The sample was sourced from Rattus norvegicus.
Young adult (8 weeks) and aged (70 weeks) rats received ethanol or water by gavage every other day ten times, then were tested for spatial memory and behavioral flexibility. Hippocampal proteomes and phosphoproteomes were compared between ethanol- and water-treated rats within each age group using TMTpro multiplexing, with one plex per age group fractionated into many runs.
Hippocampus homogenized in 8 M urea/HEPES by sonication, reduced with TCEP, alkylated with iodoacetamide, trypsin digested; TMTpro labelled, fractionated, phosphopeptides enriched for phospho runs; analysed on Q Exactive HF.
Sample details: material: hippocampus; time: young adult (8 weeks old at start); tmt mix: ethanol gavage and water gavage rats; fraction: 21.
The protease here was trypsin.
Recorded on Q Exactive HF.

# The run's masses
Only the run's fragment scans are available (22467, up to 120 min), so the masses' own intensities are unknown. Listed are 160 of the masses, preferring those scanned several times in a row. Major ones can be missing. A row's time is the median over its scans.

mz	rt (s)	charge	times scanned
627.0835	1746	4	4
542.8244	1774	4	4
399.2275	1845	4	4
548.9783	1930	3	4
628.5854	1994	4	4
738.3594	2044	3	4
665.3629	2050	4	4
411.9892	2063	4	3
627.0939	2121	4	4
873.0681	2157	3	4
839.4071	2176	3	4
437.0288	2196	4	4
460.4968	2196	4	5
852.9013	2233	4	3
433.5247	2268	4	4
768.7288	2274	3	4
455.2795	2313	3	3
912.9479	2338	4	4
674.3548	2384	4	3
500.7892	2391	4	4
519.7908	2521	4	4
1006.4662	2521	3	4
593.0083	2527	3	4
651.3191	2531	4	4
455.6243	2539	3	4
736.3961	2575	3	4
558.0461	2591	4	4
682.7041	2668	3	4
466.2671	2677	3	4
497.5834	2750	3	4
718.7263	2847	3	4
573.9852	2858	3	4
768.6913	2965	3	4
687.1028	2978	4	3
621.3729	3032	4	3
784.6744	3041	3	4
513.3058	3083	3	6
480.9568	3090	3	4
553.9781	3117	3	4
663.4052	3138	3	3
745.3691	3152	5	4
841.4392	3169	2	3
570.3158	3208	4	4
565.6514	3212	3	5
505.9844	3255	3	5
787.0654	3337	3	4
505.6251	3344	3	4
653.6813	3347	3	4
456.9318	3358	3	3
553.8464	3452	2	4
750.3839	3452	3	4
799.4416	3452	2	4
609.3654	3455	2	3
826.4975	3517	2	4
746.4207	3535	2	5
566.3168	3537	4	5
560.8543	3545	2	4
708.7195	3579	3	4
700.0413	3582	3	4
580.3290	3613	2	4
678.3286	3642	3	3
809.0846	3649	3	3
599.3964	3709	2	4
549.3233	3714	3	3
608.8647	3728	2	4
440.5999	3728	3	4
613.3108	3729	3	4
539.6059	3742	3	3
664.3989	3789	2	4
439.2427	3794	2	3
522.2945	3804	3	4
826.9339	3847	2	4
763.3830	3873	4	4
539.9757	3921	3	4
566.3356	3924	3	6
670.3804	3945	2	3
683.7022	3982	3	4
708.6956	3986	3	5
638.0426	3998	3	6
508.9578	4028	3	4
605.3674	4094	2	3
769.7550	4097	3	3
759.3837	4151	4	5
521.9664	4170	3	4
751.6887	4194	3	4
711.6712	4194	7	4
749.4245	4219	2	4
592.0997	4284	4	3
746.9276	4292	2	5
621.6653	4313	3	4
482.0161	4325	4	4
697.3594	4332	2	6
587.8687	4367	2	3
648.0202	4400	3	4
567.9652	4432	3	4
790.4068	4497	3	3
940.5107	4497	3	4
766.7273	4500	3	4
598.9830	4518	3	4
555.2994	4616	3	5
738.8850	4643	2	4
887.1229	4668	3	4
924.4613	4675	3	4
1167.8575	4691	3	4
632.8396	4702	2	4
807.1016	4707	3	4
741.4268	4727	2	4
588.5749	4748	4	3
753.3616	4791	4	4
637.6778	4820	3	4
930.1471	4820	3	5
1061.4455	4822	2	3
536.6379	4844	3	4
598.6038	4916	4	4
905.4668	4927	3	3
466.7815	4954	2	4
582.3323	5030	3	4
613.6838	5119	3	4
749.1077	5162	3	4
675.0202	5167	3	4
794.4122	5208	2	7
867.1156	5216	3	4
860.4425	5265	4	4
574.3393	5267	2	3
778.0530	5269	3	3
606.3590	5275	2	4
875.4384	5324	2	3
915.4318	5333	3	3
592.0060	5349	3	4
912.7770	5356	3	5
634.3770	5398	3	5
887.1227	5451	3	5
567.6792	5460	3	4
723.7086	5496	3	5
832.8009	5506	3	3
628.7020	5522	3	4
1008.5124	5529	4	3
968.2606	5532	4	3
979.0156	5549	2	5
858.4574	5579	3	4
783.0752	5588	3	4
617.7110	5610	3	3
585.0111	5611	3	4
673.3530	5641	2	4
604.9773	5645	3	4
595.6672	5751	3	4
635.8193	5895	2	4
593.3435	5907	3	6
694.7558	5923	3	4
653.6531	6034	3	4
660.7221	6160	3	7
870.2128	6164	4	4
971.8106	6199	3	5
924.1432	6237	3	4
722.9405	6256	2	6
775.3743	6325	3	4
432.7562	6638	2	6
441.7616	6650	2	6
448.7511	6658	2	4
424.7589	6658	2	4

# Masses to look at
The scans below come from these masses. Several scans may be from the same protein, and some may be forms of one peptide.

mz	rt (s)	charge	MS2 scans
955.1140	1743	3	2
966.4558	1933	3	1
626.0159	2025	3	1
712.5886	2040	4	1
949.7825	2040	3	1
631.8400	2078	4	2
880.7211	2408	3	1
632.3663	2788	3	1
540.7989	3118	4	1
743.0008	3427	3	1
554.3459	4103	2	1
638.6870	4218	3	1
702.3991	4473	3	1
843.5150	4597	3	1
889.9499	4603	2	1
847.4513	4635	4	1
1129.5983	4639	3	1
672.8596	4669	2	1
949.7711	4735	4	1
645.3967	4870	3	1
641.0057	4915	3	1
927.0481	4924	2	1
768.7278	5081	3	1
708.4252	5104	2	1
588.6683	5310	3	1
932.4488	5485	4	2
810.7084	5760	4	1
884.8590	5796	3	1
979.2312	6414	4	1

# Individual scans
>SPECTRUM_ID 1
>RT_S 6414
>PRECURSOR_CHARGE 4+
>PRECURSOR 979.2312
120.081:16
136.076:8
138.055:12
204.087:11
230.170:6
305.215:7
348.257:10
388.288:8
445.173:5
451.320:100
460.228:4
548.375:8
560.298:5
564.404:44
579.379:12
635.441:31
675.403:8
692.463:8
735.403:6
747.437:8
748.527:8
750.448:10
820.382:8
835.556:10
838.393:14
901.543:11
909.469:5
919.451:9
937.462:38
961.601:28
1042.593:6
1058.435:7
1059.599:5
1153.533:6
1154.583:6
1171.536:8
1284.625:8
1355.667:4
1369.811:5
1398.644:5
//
Candidate: (+304.21)-GMEESVPTMDGSAESLYVQGMELFEEALQK(+304.21), 60%
Fragment ions:
immonium F	120.081
immonium Y	136.076
tag ion	305.215
int. PTMD	445.173
y1	451.320
y2	579.379
y3	692.463
b5-H2O	820.382
b5	838.393
a6	909.469
b6-H2O	919.451
b6	937.462

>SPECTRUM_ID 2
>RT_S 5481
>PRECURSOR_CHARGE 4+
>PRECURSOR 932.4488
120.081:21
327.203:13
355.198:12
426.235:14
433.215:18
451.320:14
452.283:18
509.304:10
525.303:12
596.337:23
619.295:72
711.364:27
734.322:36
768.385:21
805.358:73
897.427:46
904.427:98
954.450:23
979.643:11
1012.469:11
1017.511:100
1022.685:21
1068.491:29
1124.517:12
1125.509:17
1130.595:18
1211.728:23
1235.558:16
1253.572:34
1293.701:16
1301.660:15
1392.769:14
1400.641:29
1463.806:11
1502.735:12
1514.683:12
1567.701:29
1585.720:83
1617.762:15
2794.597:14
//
Candidate: (+304.21)-FGSN(+0.98)GEGNGQFNAPTGVAVDSNGNIIVADWGNSR, 99%
Fragment ions:
immonium F	120.081
int. GVAV	327.203
int. PTGV	355.198
int. PTGVA	426.235
y4	433.215
b1	452.283
b2	509.304
int. PTGVAV	525.303
b3	596.337
y5	619.295
b4	711.364
y6	734.322
b5	768.385
y7	805.358
b6	897.427
y8	904.427
b7	954.450
y9	1017.511
b8	1068.491
b9	1125.509
y10	1130.595
b10-H2O	1235.558
b10	1253.572
y12	1301.660
b11	1400.641
y14	1502.735
b12	1514.683
b13-H2O	1567.701
b13	1585.720
y15	1617.762

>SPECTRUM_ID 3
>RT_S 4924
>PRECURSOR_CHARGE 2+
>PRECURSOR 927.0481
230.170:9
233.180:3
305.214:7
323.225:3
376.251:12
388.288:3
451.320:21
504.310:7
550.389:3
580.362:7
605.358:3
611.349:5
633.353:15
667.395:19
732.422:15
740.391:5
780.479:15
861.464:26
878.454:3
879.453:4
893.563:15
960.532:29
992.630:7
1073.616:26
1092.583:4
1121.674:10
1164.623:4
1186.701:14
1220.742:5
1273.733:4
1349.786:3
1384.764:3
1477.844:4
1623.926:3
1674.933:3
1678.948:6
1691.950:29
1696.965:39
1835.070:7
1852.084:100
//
Candidate: (+304.21)-AQEVEVLLSEK(+304.21), 99%
Fragment ions:
tag ion	305.214
b1	376.251
y1	451.320
b2	504.310
y2	580.362
a3	605.358
b3	633.353
y3	667.395
b4	732.422
y4	780.479
b5	861.464
y5	893.563
b6	960.532
y6	992.630
b7	1073.616
y7	1121.674
b8	1186.701
y8	1220.742
b9	1273.733
y9	1349.786
b10-H2O	1384.764
y10	1477.844

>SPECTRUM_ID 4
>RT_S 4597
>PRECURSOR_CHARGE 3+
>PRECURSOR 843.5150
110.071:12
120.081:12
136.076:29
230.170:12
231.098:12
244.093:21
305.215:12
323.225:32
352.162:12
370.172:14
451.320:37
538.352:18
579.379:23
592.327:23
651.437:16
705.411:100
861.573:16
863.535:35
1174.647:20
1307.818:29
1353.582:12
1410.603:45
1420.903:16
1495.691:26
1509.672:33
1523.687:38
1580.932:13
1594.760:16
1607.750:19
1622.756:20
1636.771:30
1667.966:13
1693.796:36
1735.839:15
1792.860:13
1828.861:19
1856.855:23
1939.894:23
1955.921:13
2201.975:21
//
Candidate: (+304.21)-IK(+304.21)ELTNIC(+57.02)SPIISK(+304.21), 99%
Fragment ions:
tag ion	305.215
y1	451.320
y2	538.352
y3	651.437
y5	861.573
b6	1307.818
b7	1420.903
b8	1580.932
b9	1667.966

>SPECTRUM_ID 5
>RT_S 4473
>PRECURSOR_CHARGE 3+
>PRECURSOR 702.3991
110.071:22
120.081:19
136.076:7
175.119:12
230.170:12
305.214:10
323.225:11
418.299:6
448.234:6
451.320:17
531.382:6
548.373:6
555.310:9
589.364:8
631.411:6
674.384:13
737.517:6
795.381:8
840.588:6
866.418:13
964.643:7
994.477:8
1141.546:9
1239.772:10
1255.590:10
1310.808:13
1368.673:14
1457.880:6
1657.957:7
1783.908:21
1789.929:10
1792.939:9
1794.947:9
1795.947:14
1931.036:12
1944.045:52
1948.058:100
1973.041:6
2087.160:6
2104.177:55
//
Candidate: (+304.21)-K(+304.21)LNFQAFAELC(+57.02)R, 99%
Fragment ions:
immonium F	120.081
y1	175.119
tag ion	305.214
y3	448.234
b1	737.517
y6	795.381
y7	866.418
b3	964.643
y8	994.477
y9	1141.546
b5	1239.772
y10	1255.590
b6	1310.808
y11	1368.673
b7	1457.880
b9	1657.957

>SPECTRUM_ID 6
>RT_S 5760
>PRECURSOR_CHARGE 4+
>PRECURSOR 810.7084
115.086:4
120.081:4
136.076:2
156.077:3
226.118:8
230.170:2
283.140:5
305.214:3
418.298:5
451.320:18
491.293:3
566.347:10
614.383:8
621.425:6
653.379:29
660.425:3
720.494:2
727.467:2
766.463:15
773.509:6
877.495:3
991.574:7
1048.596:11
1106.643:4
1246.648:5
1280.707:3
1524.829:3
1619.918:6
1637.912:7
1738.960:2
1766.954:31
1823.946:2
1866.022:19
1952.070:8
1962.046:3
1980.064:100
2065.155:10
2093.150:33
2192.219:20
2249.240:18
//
Candidate: (+304.21)-WQTSGIFRPFIEVNIVGPQLSDK(+304.21), 99%
Fragment ions:
immonium F	120.081
int. PQ	226.118
int. GPQ	283.140
tag ion	305.214
y1	451.320
b1	491.293
y2	566.347
y3	653.379
y4	766.463
y5-NH3	877.495
y6	991.574
y7	1048.596
b8	1280.707
b10	1524.829
b11	1637.912
a12	1738.960
b12	1766.954
b13	1866.022
a14	1952.070
b14-H2O	1962.046
b14	1980.064
a15	2065.155
b15	2093.150
b16	2192.219
b17	2249.240

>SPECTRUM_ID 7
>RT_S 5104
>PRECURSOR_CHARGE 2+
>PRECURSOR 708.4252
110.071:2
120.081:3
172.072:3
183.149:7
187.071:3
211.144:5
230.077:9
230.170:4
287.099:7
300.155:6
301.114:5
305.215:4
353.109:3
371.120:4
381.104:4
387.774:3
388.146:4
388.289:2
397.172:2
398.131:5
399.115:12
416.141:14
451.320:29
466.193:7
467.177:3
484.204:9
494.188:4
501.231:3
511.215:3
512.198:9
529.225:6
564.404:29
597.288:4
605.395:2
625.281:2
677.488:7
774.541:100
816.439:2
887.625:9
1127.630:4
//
Candidate: DNGELLPILK(+304.21), 99%
Fragment ions:
int. NG	172.072
int. LP-CO	183.149
int. GE	187.071
int. LP	211.144
b2	230.077
b3	287.099
int. GEL	300.155
int. NGE	301.114
tag ion	305.215
a4	388.146
b4-H2O	398.131
b4-NH3	399.115
b4	416.141
y1	451.320
a5	501.231
b5-H2O	511.215
b5-NH3	512.198
b5	529.225
y2	564.404
b6-NH3	625.281
y3	677.488
y4	774.541
y5	887.625

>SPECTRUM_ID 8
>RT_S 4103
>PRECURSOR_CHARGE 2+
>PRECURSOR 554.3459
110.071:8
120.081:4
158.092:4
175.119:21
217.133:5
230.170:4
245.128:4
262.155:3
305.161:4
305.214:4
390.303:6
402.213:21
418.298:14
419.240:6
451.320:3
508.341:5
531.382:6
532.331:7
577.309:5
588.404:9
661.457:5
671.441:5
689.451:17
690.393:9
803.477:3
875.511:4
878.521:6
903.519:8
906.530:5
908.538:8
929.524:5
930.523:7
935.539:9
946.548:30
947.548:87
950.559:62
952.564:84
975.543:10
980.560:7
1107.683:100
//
Candidate: (+304.21)-LLGTPFR, 99%
Fragment ions:
immonium F	120.081
y1-NH3	158.092
y1	175.119
y2-NH3	305.161
tag ion	305.214
a1	390.303
y3-NH3	402.213
b1	418.298
y3	419.240
b2	531.382
y5	577.309
b3	588.404
a4	661.457
b4-H2O	671.441
b4	689.451
y6	690.393
prec	1107.683

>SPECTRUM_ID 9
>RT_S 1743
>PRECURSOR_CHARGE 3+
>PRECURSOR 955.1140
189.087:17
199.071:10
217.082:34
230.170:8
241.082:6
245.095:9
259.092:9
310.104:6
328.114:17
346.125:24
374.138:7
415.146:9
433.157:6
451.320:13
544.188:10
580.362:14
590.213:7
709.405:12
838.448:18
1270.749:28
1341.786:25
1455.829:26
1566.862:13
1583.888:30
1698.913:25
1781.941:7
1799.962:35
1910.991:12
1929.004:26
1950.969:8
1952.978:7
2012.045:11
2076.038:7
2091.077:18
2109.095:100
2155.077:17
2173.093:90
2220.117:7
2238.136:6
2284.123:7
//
Candidate: SEESEEPM(+15.99)ETDQNAK(+304.21)EEEK(+304.21), 85% or SEESEEP(+15.99)METDQNAK(+304.21)EEEK(+304.21), 10%
The fragments leave the site open.
Fragment ions under the best match:
a2	189.087
b2-H2O	199.071
b2	217.082
int. EE-H2O	241.082
int. PM(+15.99)	245.095
int. EE	259.092
b3-H2O	328.114
b3	346.125
int. EPM(+15.99)	374.138
b4-H2O	415.146
b4	433.157
y1	451.320
b5-H2O	544.188
y2	580.362
int. PM(+15.99)ETD	590.213
y3	709.405
y4	838.448
y5	1270.749
y6	1341.786
y7	1455.829
y8-NH3	1566.862
y8	1583.888
y9	1698.913
y10-H2O	1781.941
y10	1799.962
y11-H2O	1910.991
y11	1929.004
y12-CH4SO	2012.045
y12	2076.038
y13-CH4SO	2109.095
y13-H2O	2155.077
y13	2173.093
y14-CH4SO	2238.136
y14-H2O	2284.123

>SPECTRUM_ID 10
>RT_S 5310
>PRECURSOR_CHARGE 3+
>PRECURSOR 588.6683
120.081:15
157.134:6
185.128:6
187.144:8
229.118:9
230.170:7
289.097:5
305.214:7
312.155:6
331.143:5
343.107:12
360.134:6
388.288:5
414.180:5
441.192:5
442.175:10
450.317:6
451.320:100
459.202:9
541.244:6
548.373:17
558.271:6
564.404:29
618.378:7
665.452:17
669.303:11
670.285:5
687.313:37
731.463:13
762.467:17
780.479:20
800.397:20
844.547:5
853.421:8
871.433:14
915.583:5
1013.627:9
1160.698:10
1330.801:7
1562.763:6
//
Candidate: QC(+57.02)AVVELALDTIK(+304.21), 99%
Fragment ions:
int. LA-CO	157.134
int. LA	185.128
int. VE	229.118
b2	289.097
tag ion	305.214
int. C(+57.02)AV	331.143
b3-NH3	343.107
b3	360.134
b4-H2O	441.192
b4-NH3	442.175
y1	451.320
b4	459.202
b5-NH3	541.244
b5	558.271
y2	564.404
y3	665.452
b6-H2O	669.303
b6-NH3	670.285
b6	687.313
y4-H2O	762.467
y4	780.479
b7	800.397
b8-H2O	853.421
b8	871.433

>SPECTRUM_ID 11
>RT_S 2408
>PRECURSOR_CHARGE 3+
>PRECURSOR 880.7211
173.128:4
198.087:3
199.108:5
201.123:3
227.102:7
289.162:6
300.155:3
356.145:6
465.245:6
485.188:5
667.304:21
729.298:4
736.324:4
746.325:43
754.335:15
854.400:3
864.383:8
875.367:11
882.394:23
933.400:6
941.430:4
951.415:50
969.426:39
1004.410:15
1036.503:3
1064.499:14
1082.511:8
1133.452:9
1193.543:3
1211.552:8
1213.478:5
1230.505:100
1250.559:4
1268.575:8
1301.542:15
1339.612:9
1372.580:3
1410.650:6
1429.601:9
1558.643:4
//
Candidate: (+304.21)-C(+57.02)SDSQSLEGAAPEEEPC(+57.02)AENR, 99%
Fragment ions:
int. SL-CO	173.128
int. PE-CO	199.108
int. SL	201.123
int. PE	227.102
y2	289.162
int. LEG	300.155
int. PEE	356.145
b1	465.245
int. PEEE	485.188
b3	667.304
y6-NH3	729.298
b4-H2O	736.324
y6	746.325
b4	754.335
a5	854.400
b5-H2O	864.383
y7	875.367
b5	882.394
a6	941.430
b6-H2O	951.415
b6	969.426
y8	1004.410
b7-H2O	1064.499
b7	1082.511
y9	1133.452
b8-H2O	1193.543
b8	1211.552
y10-NH3	1213.478
y10	1230.505
b9-H2O	1250.559
b9	1268.575
y11	1301.542
b10	1339.612
y12	1372.580
b11	1410.650
y13	1429.601
y14	1558.643

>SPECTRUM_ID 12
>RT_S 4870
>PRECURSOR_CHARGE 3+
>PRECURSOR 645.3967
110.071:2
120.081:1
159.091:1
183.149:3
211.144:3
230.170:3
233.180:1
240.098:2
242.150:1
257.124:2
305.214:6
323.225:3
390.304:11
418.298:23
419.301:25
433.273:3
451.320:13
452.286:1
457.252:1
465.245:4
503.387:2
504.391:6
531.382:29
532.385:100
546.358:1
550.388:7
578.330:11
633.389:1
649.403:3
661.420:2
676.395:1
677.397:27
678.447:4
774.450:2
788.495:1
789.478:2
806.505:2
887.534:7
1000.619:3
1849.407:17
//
Candidate: (+304.21)-C(+57.02)LVPLLQQQVK(+304.21), 99%
Fragment ions:
tag ion	305.214
y1	451.320
int. PLLQ	452.286
b1	465.245
y2	550.388
b2	578.330
a3	649.403
y3-NH3	661.420
b3	677.397
y3	678.447
b4	774.450
y4-H2O	788.495
y4-NH3	789.478
y4	806.505
b5	887.534
b6	1000.619

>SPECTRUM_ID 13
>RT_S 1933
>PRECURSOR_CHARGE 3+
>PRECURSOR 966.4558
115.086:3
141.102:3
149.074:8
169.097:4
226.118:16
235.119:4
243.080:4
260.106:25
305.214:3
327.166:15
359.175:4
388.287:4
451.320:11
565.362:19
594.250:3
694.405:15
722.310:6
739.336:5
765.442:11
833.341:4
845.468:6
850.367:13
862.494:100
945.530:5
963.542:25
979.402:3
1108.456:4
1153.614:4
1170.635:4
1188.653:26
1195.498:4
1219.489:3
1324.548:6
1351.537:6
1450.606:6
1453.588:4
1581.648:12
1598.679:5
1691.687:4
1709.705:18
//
Candidate: MQVDQEEPHTEEQQPQTPAENK(+304.21), 99%
Fragment ions:
int. PA-CO	141.102
int. PA	169.097
int. QP	226.118
int. PH	235.119
b2-NH3	243.080
b2	260.106
tag ion	305.214
int. PQT	327.166
b3	359.175
y1	451.320
y2	565.362
int. PHTEE	594.250
y3	694.405
int. PHTEEQ	722.310
y4	765.442
y5-NH3	845.468
y5	862.494
y6-H2O	945.530
y6	963.542
y8-H2O	1170.635
y8	1188.653
b10	1195.498
b11	1324.548
b12	1453.588
b13	1581.648
b14-H2O	1691.687
b14	1709.705

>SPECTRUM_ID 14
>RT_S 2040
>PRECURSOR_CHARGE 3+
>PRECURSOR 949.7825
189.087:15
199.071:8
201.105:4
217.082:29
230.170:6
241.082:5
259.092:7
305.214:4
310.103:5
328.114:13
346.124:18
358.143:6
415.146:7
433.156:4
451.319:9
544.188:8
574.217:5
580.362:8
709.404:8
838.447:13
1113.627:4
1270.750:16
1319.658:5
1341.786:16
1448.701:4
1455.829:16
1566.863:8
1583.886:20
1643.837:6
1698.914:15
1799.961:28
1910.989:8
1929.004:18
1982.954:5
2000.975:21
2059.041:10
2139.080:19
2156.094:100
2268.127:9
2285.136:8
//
Against scan 9, the neutral mass is about 15.99 Da lighter. The peaks in common include that scan's y4, y5, y6, y7, y8, y9, y10 and y11.
Candidate: SEESEEPMETDQNAK(+304.21)EEEK(+304.21), 99%
Fragment ions:
a2	189.087
b2-H2O	199.071
b2	217.082
int. EE-H2O	241.082
int. EE	259.092
tag ion	305.214
b3-H2O	328.114
b3	346.124
int. EPM	358.143
b4-H2O	415.146
b4	433.156
y1	451.319
b5-H2O	544.188
int. PMETD	574.217
y2	580.362
y3	709.404
y4	838.447
y5	1270.750
y6	1341.786
y7	1455.829
y8-NH3	1566.863
y8	1583.886
y9	1698.914
y10	1799.961
y11-H2O	1910.989
y11	1929.004
y13-H2O	2139.080
y14-H2O	2268.127

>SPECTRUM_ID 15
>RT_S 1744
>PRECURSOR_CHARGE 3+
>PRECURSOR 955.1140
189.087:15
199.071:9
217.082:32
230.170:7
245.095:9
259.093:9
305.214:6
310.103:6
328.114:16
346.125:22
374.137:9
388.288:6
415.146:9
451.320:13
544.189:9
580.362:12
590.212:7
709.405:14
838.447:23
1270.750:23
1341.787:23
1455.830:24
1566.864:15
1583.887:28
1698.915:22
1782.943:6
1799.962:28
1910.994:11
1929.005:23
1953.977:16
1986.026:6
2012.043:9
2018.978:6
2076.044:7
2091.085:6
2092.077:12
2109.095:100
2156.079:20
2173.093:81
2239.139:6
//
The same precursor as scan 9 and at about the same time. The peaks in common include that scan's y6, y7, y8, y9, y10, y11, y12 and y13.
Candidate: SEESEEPM(+15.99)ETDQNAK(+304.21)EEEK(+304.21), 85% or SEESEEP(+15.99)METDQNAK(+304.21)EEEK(+304.21), 10%
The fragments leave the site open.
Fragment ions under the best match:
a2	189.087
b2-H2O	199.071
b2	217.082
int. PM(+15.99)	245.095
int. EE	259.093
tag ion	305.214
b3-H2O	328.114
b3	346.125
int. EPM(+15.99)	374.137
b4-H2O	415.146
y1	451.320
b5-H2O	544.189
y2	580.362
int. PM(+15.99)ETD	590.212
y3	709.405
y4	838.447
y5	1270.750
y6	1341.787
y7	1455.830
y8-NH3	1566.864
y8	1583.887
y9	1698.915
y10-NH3	1782.943
y10	1799.962
y11-H2O	1910.994
y11	1929.005
y12-CH4SO	2012.043
y12	2076.044
y13-CH4SO	2109.095
y13-NH3	2156.079
y13	2173.093

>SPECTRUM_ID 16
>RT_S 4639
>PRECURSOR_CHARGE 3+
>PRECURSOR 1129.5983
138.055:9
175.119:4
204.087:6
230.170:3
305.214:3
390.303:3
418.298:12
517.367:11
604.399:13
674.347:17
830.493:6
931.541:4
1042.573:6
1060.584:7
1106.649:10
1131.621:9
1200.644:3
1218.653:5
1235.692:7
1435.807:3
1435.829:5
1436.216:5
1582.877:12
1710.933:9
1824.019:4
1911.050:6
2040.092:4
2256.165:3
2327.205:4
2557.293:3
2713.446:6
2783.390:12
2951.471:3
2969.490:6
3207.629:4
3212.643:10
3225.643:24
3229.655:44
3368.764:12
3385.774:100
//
Candidate: (+304.21)-LVSPETEASEESLQFSLEK(+304.21)PTTAER, 99%
Fragment ions:
y1	175.119
tag ion	305.214
a1	390.303
b1	418.298
b2	517.367
b3	604.399
y6	674.347
b5	830.493
b6	931.541
b7-H2O	1042.573
b7	1060.584
y7	1106.649
b8	1131.621
b9-H2O	1200.644
b9	1218.653
y8	1235.692
y10	1435.807
y11	1582.877
y12	1710.933
y13	1824.019
y14	1911.050
y15	2040.092
y17	2256.165
y18	2327.205
y20	2557.293
b19	2713.446
y22	2783.390
y24-H2O	2951.471
y24	2969.490
b24	3212.643

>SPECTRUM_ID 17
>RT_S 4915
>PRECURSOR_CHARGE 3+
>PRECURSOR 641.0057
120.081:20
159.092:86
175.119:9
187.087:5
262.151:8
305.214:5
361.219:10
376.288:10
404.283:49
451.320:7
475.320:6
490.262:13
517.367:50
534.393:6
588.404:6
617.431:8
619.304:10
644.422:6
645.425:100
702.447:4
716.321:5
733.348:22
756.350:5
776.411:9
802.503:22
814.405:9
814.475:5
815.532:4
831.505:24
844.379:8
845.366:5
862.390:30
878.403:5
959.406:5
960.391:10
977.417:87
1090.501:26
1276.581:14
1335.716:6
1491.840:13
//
Candidate: (+304.21)-VIQWLDENEEVSR, 99%
Fragment ions:
immonium W	159.092
y1	175.119
y2	262.151
tag ion	305.214
y3	361.219
a1	376.288
b1	404.283
y4	490.262
b2	517.367
a3	617.431
y5	619.304
b3	645.425
y6-NH3	716.321
y6	733.348
b4-NH3	814.475
b4	831.505
y7-H2O	844.379
y7-NH3	845.366
y7	862.390
y8-H2O	959.406
y8-NH3	960.391
y8	977.417
y9	1090.501
y10	1276.581

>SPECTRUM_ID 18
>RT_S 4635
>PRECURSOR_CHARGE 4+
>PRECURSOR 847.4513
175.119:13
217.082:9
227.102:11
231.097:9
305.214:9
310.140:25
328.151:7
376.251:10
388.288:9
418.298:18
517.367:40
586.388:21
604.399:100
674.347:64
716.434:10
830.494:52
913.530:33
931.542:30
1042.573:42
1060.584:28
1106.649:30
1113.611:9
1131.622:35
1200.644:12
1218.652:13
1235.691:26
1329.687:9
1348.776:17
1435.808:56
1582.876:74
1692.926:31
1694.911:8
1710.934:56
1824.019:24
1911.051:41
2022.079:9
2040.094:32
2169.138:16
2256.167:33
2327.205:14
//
Same neutral mass as scan 16, in a different charge state and at about the same time. Shared peaks include that scan's y10, y11, y12, y13, y14, y15, y17 and y18.
Candidate: (+304.21)-LVSPETEASEESLQFSLEK(+304.21)PTTAER, 99%
Fragment ions:
y1	175.119
int. SE	217.082
int. PE	227.102
int. ET	231.097
tag ion	305.214
int. PET-H2O	310.140
int. PET	328.151
b1	418.298
b2	517.367
b3-H2O	586.388
b3	604.399
y6	674.347
b5	830.494
b6-H2O	913.530
b6	931.542
b7-H2O	1042.573
b7	1060.584
y7	1106.649
b8-H2O	1113.611
b8	1131.622
b9-H2O	1200.644
b9	1218.652
y8	1235.691
b10-H2O	1329.687
y9	1348.776
y10	1435.808
y11	1582.876
y12-H2O	1692.926
y12	1710.934
y13	1824.019
y14	1911.051
y15-H2O	2022.079
y15	2040.094
y16	2169.138
y17	2256.167
y18	2327.205

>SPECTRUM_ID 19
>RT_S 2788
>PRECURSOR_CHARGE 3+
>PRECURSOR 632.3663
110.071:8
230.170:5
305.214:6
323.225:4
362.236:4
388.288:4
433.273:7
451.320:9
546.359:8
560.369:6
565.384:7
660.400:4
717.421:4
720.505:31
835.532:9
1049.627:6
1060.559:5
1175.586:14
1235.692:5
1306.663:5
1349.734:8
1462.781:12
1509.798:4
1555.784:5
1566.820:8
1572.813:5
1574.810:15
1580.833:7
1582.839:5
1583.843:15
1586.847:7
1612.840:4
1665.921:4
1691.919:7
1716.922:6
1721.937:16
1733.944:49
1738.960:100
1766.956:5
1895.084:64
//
Candidate: (+304.21)-GAINGEVDDLRK(+304.21), 99%
Fragment ions:
tag ion	305.214
b1	362.236
b2	433.273
y1	451.320
b3	546.359
b4	660.400
b5	717.421
y3	720.505
y4	835.532
y6	1049.627
b8	1060.559
b9	1175.586
y8	1235.692
y9	1349.734
prec	1895.084

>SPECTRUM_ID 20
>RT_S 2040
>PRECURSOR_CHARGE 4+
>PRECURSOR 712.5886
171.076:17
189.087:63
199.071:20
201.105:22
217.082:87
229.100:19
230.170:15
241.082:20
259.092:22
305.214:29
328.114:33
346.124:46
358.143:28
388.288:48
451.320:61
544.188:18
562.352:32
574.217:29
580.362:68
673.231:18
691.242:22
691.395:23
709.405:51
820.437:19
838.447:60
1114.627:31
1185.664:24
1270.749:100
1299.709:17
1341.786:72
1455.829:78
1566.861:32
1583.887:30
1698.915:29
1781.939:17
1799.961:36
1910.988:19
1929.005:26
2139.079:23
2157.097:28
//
The same neutral mass as scan 14, at another charge and at about the same time. Recurring here: scan 14's y4, y5, y6, y7, y8, y9, y10 and y11.
Candidate: SEESEEPMETDQNAK(+304.21)EEEK(+304.21), 99%
Fragment ions:
a2	189.087
b2-H2O	199.071
int. PM-CO	201.105
b2	217.082
int. PM	229.100
int. EE-H2O	241.082
int. EE	259.092
tag ion	305.214
b3-H2O	328.114
b3	346.124
int. EPM	358.143
y1	451.320
b5-H2O	544.188
y2-H2O	562.352
int. PMETD	574.217
y2	580.362
b6-H2O	673.231
b6	691.242
y3-H2O	691.395
y3	709.405
y4-H2O	820.437
y4	838.447
y5	1270.749
y6	1341.786
y7	1455.829
y8-NH3	1566.861
y8	1583.887
y9	1698.915
y10-H2O	1781.939
y10	1799.961
y11-H2O	1910.988
y11	1929.005
y13-H2O	2139.079
y13	2157.097

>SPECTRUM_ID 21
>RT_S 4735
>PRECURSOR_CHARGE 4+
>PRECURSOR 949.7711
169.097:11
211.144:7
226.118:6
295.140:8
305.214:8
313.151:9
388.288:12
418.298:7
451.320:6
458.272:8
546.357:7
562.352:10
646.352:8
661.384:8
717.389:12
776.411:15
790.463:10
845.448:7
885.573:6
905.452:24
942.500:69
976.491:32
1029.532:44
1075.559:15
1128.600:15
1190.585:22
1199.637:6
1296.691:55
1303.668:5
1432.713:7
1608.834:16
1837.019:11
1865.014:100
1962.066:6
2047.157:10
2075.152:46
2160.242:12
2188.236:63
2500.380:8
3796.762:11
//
Candidate: (+304.21)-LQDDEAVDIEK(+304.21)PLLPSQPAVSPQASTPVSR, 99%
Fragment ions:
int. PA	169.097
int. PL	211.144
int. QP	226.118
int. PSQ-H2O	295.140
tag ion	305.214
int. PSQ	313.151
b1	418.298
y4	458.272
b2	546.357
int. EK(+304.21)	562.352
y6	646.352
b3	661.384
y7	717.389
b4	776.411
int. DIEK(+304.21)	790.463
y8	845.448
b5	905.452
y9	942.500
b6	976.491
y10	1029.532
b7	1075.559
y11	1128.600
b8	1190.585
y12	1199.637
y13	1296.691
b9	1303.668
b10	1432.713
y16	1608.834
a11	1837.019
b11	1865.014
b12	1962.066
a13	2047.157
b13	2075.152
a14	2160.242
b14	2188.236
b17	2500.380

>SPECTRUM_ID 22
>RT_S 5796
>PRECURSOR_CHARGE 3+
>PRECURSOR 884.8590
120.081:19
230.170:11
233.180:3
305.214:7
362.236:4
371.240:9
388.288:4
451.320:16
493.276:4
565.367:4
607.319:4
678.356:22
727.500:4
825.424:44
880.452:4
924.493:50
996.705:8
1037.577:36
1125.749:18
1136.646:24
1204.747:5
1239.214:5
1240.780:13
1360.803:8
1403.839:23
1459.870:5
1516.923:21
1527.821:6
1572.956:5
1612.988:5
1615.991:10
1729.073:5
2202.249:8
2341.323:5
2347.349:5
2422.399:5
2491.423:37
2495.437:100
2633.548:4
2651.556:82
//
Candidate: (+304.21)-GMGGAFVLVLYDEIK(+304.21)K(+304.21), 99%
Fragment ions:
immonium F	120.081
tag ion	305.214
b1	362.236
y1	451.320
b2	493.276
b4	607.319
b5	678.356
b6	825.424
b7	924.493
y3	996.705
b8	1037.577
y4	1125.749
b9	1136.646
y5	1240.780
y6	1403.839
y7	1516.923
b12	1527.821
y8	1615.991
y9	1729.073
b15	2202.249

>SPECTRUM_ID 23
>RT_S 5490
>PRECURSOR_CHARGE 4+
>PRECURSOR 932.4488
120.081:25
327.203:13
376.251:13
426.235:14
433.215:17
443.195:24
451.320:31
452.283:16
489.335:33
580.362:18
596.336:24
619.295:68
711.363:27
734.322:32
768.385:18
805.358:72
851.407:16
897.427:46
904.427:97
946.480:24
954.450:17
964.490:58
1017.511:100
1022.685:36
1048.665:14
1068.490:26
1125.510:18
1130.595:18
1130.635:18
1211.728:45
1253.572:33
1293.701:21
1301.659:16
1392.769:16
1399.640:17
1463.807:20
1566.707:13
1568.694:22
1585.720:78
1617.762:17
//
The same precursor as scan 2 and at about the same time. The peaks in common include that scan's y5, y6, y7, y8, y9, y10, y12 and y15.
Candidate: (+304.21)-FGSN(+0.98)GEGNGQFNAPTGVAVDSNGNIIVADWGNSR, 98%
Fragment ions:
immonium F	120.081
int. GVAV	327.203
int. PTGVA	426.235
y4	433.215
b1	452.283
b3	596.336
y5	619.295
b4	711.363
y6	734.322
b5	768.385
y7	805.358
b6	897.427
y8	904.427
b7	954.450
y9	1017.511
b8	1068.490
b9	1125.510
y10	1130.595
b10	1253.572
y12	1301.659
b13-NH3	1568.694
b13	1585.720
y15	1617.762

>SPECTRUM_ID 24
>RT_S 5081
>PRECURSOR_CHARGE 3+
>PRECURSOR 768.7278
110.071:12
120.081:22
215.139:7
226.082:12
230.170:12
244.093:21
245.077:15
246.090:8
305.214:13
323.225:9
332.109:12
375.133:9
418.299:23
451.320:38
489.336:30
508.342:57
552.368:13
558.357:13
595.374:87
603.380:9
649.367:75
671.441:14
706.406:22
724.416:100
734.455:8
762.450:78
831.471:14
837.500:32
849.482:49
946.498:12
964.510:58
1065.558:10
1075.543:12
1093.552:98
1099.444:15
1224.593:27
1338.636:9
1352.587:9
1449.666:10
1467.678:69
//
Candidate: (+304.21)-LAC(+57.02)LSDEMNEIESGK(+304.21), 99%
Fragment ions:
int. NE-H2O	226.082
int. NE	244.093
int. DE	245.077
int. MN	246.090
tag ion	305.214
int. SDE	332.109
int. EMN	375.133
b1	418.299
y1	451.320
b2	489.336
y2	508.342
y3	595.374
b3	649.367
y4-H2O	706.406
y4	724.416
a4	734.455
b4	762.450
b5-H2O	831.471
y5	837.500
b5	849.482
b6-H2O	946.498
b6	964.510
a7	1065.558
b7-H2O	1075.543
b7	1093.552
b8	1224.593
b9	1338.636
b10-H2O	1449.666
b10	1467.678

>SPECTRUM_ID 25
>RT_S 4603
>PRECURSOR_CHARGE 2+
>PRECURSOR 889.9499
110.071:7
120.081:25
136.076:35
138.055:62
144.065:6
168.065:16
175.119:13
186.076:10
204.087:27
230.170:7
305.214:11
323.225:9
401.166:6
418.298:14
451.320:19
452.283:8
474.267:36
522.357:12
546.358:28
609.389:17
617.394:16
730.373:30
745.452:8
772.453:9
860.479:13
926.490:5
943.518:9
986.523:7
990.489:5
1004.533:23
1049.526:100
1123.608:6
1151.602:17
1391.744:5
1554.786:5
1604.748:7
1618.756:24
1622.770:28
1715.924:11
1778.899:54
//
Candidate: (+304.21)-FYDPYLSDGIER, 80%
Fragment ions:
immonium F	120.081
immonium Y	136.076
y1	175.119
tag ion	305.214
b1	452.283
y4	474.267
b3	730.373
b5	990.489
y9	1049.526
prec	1778.899

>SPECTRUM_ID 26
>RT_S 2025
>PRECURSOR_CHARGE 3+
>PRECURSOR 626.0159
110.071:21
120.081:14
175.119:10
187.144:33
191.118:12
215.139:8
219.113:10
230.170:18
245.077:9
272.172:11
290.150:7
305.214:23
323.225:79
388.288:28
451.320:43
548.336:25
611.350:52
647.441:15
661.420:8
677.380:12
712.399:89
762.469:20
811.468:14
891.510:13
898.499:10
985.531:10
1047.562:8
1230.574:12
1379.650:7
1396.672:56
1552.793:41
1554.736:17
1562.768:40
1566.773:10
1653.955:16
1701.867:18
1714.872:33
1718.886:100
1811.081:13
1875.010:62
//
Candidate: TLK(+304.21)DESSVTC(+57.02)K(+304.21), 99%
Fragment ions:
a2	187.144
b2	215.139
tag ion	305.214
y1	451.320
y2	611.350
b3	647.441
int. LK(+304.21)D	661.420
int. K(+304.21)DE	677.380
y3	712.399
b4	762.469
y4	811.468
b5	891.510
y5	898.499
y6	985.531
b7-H2O	1047.562

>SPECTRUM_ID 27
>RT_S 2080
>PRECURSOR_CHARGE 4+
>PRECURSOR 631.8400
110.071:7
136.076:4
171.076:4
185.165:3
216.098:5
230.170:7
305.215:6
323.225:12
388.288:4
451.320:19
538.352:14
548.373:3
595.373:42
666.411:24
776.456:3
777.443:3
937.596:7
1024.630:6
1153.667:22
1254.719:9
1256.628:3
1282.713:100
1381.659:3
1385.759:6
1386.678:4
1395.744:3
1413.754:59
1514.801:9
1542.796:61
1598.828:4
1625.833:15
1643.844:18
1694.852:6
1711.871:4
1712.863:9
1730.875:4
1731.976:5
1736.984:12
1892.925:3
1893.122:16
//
Candidate: (+304.21)-K(+304.21)AESEEMETSQAGSK(+304.21), 99%
Fragment ions:
int. SQ	216.098
tag ion	305.215
y1	451.320
y2	538.352
y3	595.373
y4	666.411
y5-H2O	776.456
y5-NH3	777.443
b3	937.596
b4	1024.630
b5	1153.667
a6	1254.719
b6	1282.713
a7	1385.759
b7-H2O	1395.744
b7	1413.754
a8	1514.801
b8	1542.796
b9-H2O	1625.833
b9	1643.844
b10-H2O	1712.863
b10	1730.875

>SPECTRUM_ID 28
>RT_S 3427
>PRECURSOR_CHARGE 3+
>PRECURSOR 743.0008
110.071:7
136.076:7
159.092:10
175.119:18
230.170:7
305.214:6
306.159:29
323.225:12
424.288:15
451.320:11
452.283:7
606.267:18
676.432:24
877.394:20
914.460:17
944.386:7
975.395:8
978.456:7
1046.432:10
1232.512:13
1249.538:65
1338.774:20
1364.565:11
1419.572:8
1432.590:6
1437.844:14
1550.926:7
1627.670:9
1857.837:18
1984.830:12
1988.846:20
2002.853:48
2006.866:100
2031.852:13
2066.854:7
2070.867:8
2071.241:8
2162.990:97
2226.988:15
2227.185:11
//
Candidate: (+304.21)-FM(+15.99)YTDWADRDNGEMR, 99%
Fragment ions:
immonium Y	136.076
immonium W	159.092
y1	175.119
tag ion	305.214
y2	306.159
a1	424.288
b1	452.283
y5	606.267
y7	877.394
b5-CH4SO	914.460
y8-NH3	975.395
b5	978.456
y9-NH3	1046.432
y10-NH3	1232.512
y10	1249.538
y11	1364.565
b13-CH4SO	1857.837
prec	2226.988

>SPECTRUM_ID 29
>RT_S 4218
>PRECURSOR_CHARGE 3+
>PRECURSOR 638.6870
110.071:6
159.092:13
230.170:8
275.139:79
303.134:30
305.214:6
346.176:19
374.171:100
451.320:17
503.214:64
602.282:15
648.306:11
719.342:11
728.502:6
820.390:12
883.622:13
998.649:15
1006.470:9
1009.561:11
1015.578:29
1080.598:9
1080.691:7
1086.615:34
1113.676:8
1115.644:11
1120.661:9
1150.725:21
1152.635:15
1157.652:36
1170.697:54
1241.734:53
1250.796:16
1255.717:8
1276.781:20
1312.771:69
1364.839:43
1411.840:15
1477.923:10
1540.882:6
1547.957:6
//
Candidate: unknown

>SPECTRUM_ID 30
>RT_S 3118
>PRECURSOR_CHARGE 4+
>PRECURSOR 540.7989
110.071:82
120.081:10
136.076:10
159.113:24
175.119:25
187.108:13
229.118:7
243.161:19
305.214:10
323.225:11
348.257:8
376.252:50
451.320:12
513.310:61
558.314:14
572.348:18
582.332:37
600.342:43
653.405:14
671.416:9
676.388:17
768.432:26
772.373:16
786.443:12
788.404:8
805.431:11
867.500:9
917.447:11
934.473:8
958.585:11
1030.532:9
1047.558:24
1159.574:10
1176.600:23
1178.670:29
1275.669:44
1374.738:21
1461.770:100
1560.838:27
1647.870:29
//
Candidate: (+304.21)-AHSVSVVELEETPFRR, 99%
Fragment ions:
immonium H	110.071
immonium F	120.081
int. SV-CO	159.113
y1	175.119
int. SV	187.108
int. VE	229.118
tag ion	305.214
a1	348.257
b1	376.252
b2	513.310
y4-NH3	558.314
a3	572.348
b3-H2O	582.332
b3	600.342
y5	676.388
b5-H2O	768.432
b5	786.443
y6-NH3	788.404
y6	805.431
b6-H2O	867.500
y7-NH3	917.447
y7	934.473
y8-NH3	1030.532
y8	1047.558
y9-NH3	1159.574
y9	1176.600
y10	1275.669
y11	1374.738
y12	1461.770
y13	1560.838
y14	1647.870

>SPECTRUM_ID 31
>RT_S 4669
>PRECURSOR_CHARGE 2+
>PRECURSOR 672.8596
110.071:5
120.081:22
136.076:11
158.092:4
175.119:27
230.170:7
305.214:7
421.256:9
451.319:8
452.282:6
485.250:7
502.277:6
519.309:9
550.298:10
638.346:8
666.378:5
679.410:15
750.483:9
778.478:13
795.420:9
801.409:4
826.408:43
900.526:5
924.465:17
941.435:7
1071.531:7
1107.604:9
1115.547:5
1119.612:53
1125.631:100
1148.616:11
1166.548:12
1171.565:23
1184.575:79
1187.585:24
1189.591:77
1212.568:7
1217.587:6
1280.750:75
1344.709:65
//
Candidate: (+304.21)-VDFEEFVR, 99%
Fragment ions:
immonium F	120.081
y1-NH3	158.092
y1	175.119
tag ion	305.214
y3	421.256
b2	519.309
y4	550.298
b3	666.378
b4	795.420
y6	826.408
b5	924.465
y7	941.435
b6	1071.531
prec	1344.709

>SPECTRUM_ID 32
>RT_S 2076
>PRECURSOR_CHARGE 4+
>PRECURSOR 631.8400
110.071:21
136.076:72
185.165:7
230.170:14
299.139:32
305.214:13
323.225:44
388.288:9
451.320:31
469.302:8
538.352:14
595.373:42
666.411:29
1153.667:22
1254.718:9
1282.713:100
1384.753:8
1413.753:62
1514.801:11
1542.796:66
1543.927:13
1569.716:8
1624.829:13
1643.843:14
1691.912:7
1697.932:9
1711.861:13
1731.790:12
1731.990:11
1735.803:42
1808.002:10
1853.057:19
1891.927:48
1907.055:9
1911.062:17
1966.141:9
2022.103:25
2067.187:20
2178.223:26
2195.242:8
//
Same precursor as scan 27 and at about the same time. Shared peaks include that scan's b6, b7, b8, b9, y1, y2, y3 and y4.
Candidate: (+304.21)-K(+304.21)AESEEMETSQAGSK(+304.21), 99%
Fragment ions:
tag ion	305.214
y1	451.320
b3++	469.302
y2	538.352
y3	595.373
y4	666.411
b5	1153.667
a6	1254.718
b6	1282.713
b7	1413.753
a8	1514.801
b8	1542.796
b9	1643.843

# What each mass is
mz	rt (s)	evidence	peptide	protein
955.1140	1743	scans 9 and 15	SEESEEPM(+15.99)ETDQNAK(+304.21)EEEK(+304.21) (site uncertain)	Hspa4
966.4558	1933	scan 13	MQVDQEEPHTEEQQPQTPAENK(+304.21)	Hspa4
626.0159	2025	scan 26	TLK(+304.21)DESSVTC(+57.02)K(+304.21)	Htt
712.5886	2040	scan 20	SEESEEPMETDQNAK(+304.21)EEEK(+304.21)	Hspa4
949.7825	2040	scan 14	SEESEEPMETDQNAK(+304.21)EEEK(+304.21)	Hspa4
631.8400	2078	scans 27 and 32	(+304.21)-K(+304.21)AESEEMETSQAGSK(+304.21)	Hspa4
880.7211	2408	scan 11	(+304.21)-C(+57.02)SDSQSLEGAAPEEEPC(+57.02)AENR	Tp53bp1
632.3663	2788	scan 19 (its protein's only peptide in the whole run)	(+304.21)-GAINGEVDDLRK(+304.21)	Emilin2 (rests on one peptide)
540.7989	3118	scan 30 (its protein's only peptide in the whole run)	(+304.21)-AHSVSVVELEETPFRR	Aifm3 (rests on one peptide)
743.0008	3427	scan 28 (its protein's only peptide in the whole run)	(+304.21)-FM(+15.99)YTDWADRDNGEMR	Nlgn2 (rests on one peptide)
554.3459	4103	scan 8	(+304.21)-LLGTPFR	Htt
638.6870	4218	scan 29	unknown	-
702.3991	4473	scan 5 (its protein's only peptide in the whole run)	(+304.21)-K(+304.21)LNFQAFAELC(+57.02)R	Itpk1 (rests on one peptide)
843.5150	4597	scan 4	(+304.21)-IK(+304.21)ELTNIC(+57.02)SPIISK(+304.21)	Hspa4
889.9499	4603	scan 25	(+304.21)-FYDPYLSDGIER (uncertain)	Ctbp1, if the peptide is right
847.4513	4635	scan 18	(+304.21)-LVSPETEASEESLQFSLEK(+304.21)PTTAER	Tp53bp1
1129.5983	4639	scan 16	(+304.21)-LVSPETEASEESLQFSLEK(+304.21)PTTAER	Tp53bp1
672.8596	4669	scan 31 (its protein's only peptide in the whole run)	(+304.21)-VDFEEFVR	Cabp1 (rests on one peptide)
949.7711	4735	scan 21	(+304.21)-LQDDEAVDIEK(+304.21)PLLPSQPAVSPQASTPVSR	Tp53bp1
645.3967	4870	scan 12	(+304.21)-C(+57.02)LVPLLQQQVK(+304.21)	Htt
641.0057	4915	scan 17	(+304.21)-VIQWLDENEEVSR	Unc13a
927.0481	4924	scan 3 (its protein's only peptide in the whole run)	(+304.21)-AQEVEVLLSEK(+304.21)	Gripap1 (rests on one peptide)
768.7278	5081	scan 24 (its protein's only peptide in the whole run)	(+304.21)-LAC(+57.02)LSDEMNEIESGK(+304.21)	Dis3 (rests on one peptide)
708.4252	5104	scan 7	DNGELLPILK(+304.21)	Glrx3
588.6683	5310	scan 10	QC(+57.02)AVVELALDTIK(+304.21)	Unc13a
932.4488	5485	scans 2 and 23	(+304.21)-FGSN(+0.98)GEGNGQFNAPTGVAVDSNGNIIVADWGNSR	Trim2
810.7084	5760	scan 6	(+304.21)-WQTSGIFRPFIEVNIVGPQLSDK(+304.21)	Unc13a
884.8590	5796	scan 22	(+304.21)-GMGGAFVLVLYDEIK(+304.21)K(+304.21)	Slc25a4 (or a close relative)
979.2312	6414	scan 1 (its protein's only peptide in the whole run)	(+304.21)-GMEESVPTMDGSAESLYVQGMELFEEALQK(+304.21) (uncertain)	Miga2, if the peptide is right (rests on one peptide)

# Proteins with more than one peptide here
- Scans 4, 9, 13, 14, 15, 20, 27 and 32: 4 peptides of Heat shock 70 kDa protein 4 (Hspa4, O88600). These scans cover residues 503-557 and 772-785 of its 840 residues.
- Scans 6, 10 and 17: 3 peptides of Protein unc-13 homolog A (Unc13a, Q62768). These scans cover residues 1162-1174, 1471-1483 and 1591-1613 of its 1735 residues.
- Scans 8, 12 and 26: 3 peptides of Huntingtin (Htt, P51111). These scans cover residues 290-300, 785-795 and 1966-1972 of its 3110 residues.
- Scans 11, 16, 18 and 21: 3 peptides of TP53-binding protein 1 (Tp53bp1, F1M842). These scans cover residues 411-440, 782-802 and 990-1014 of its 1972 residues.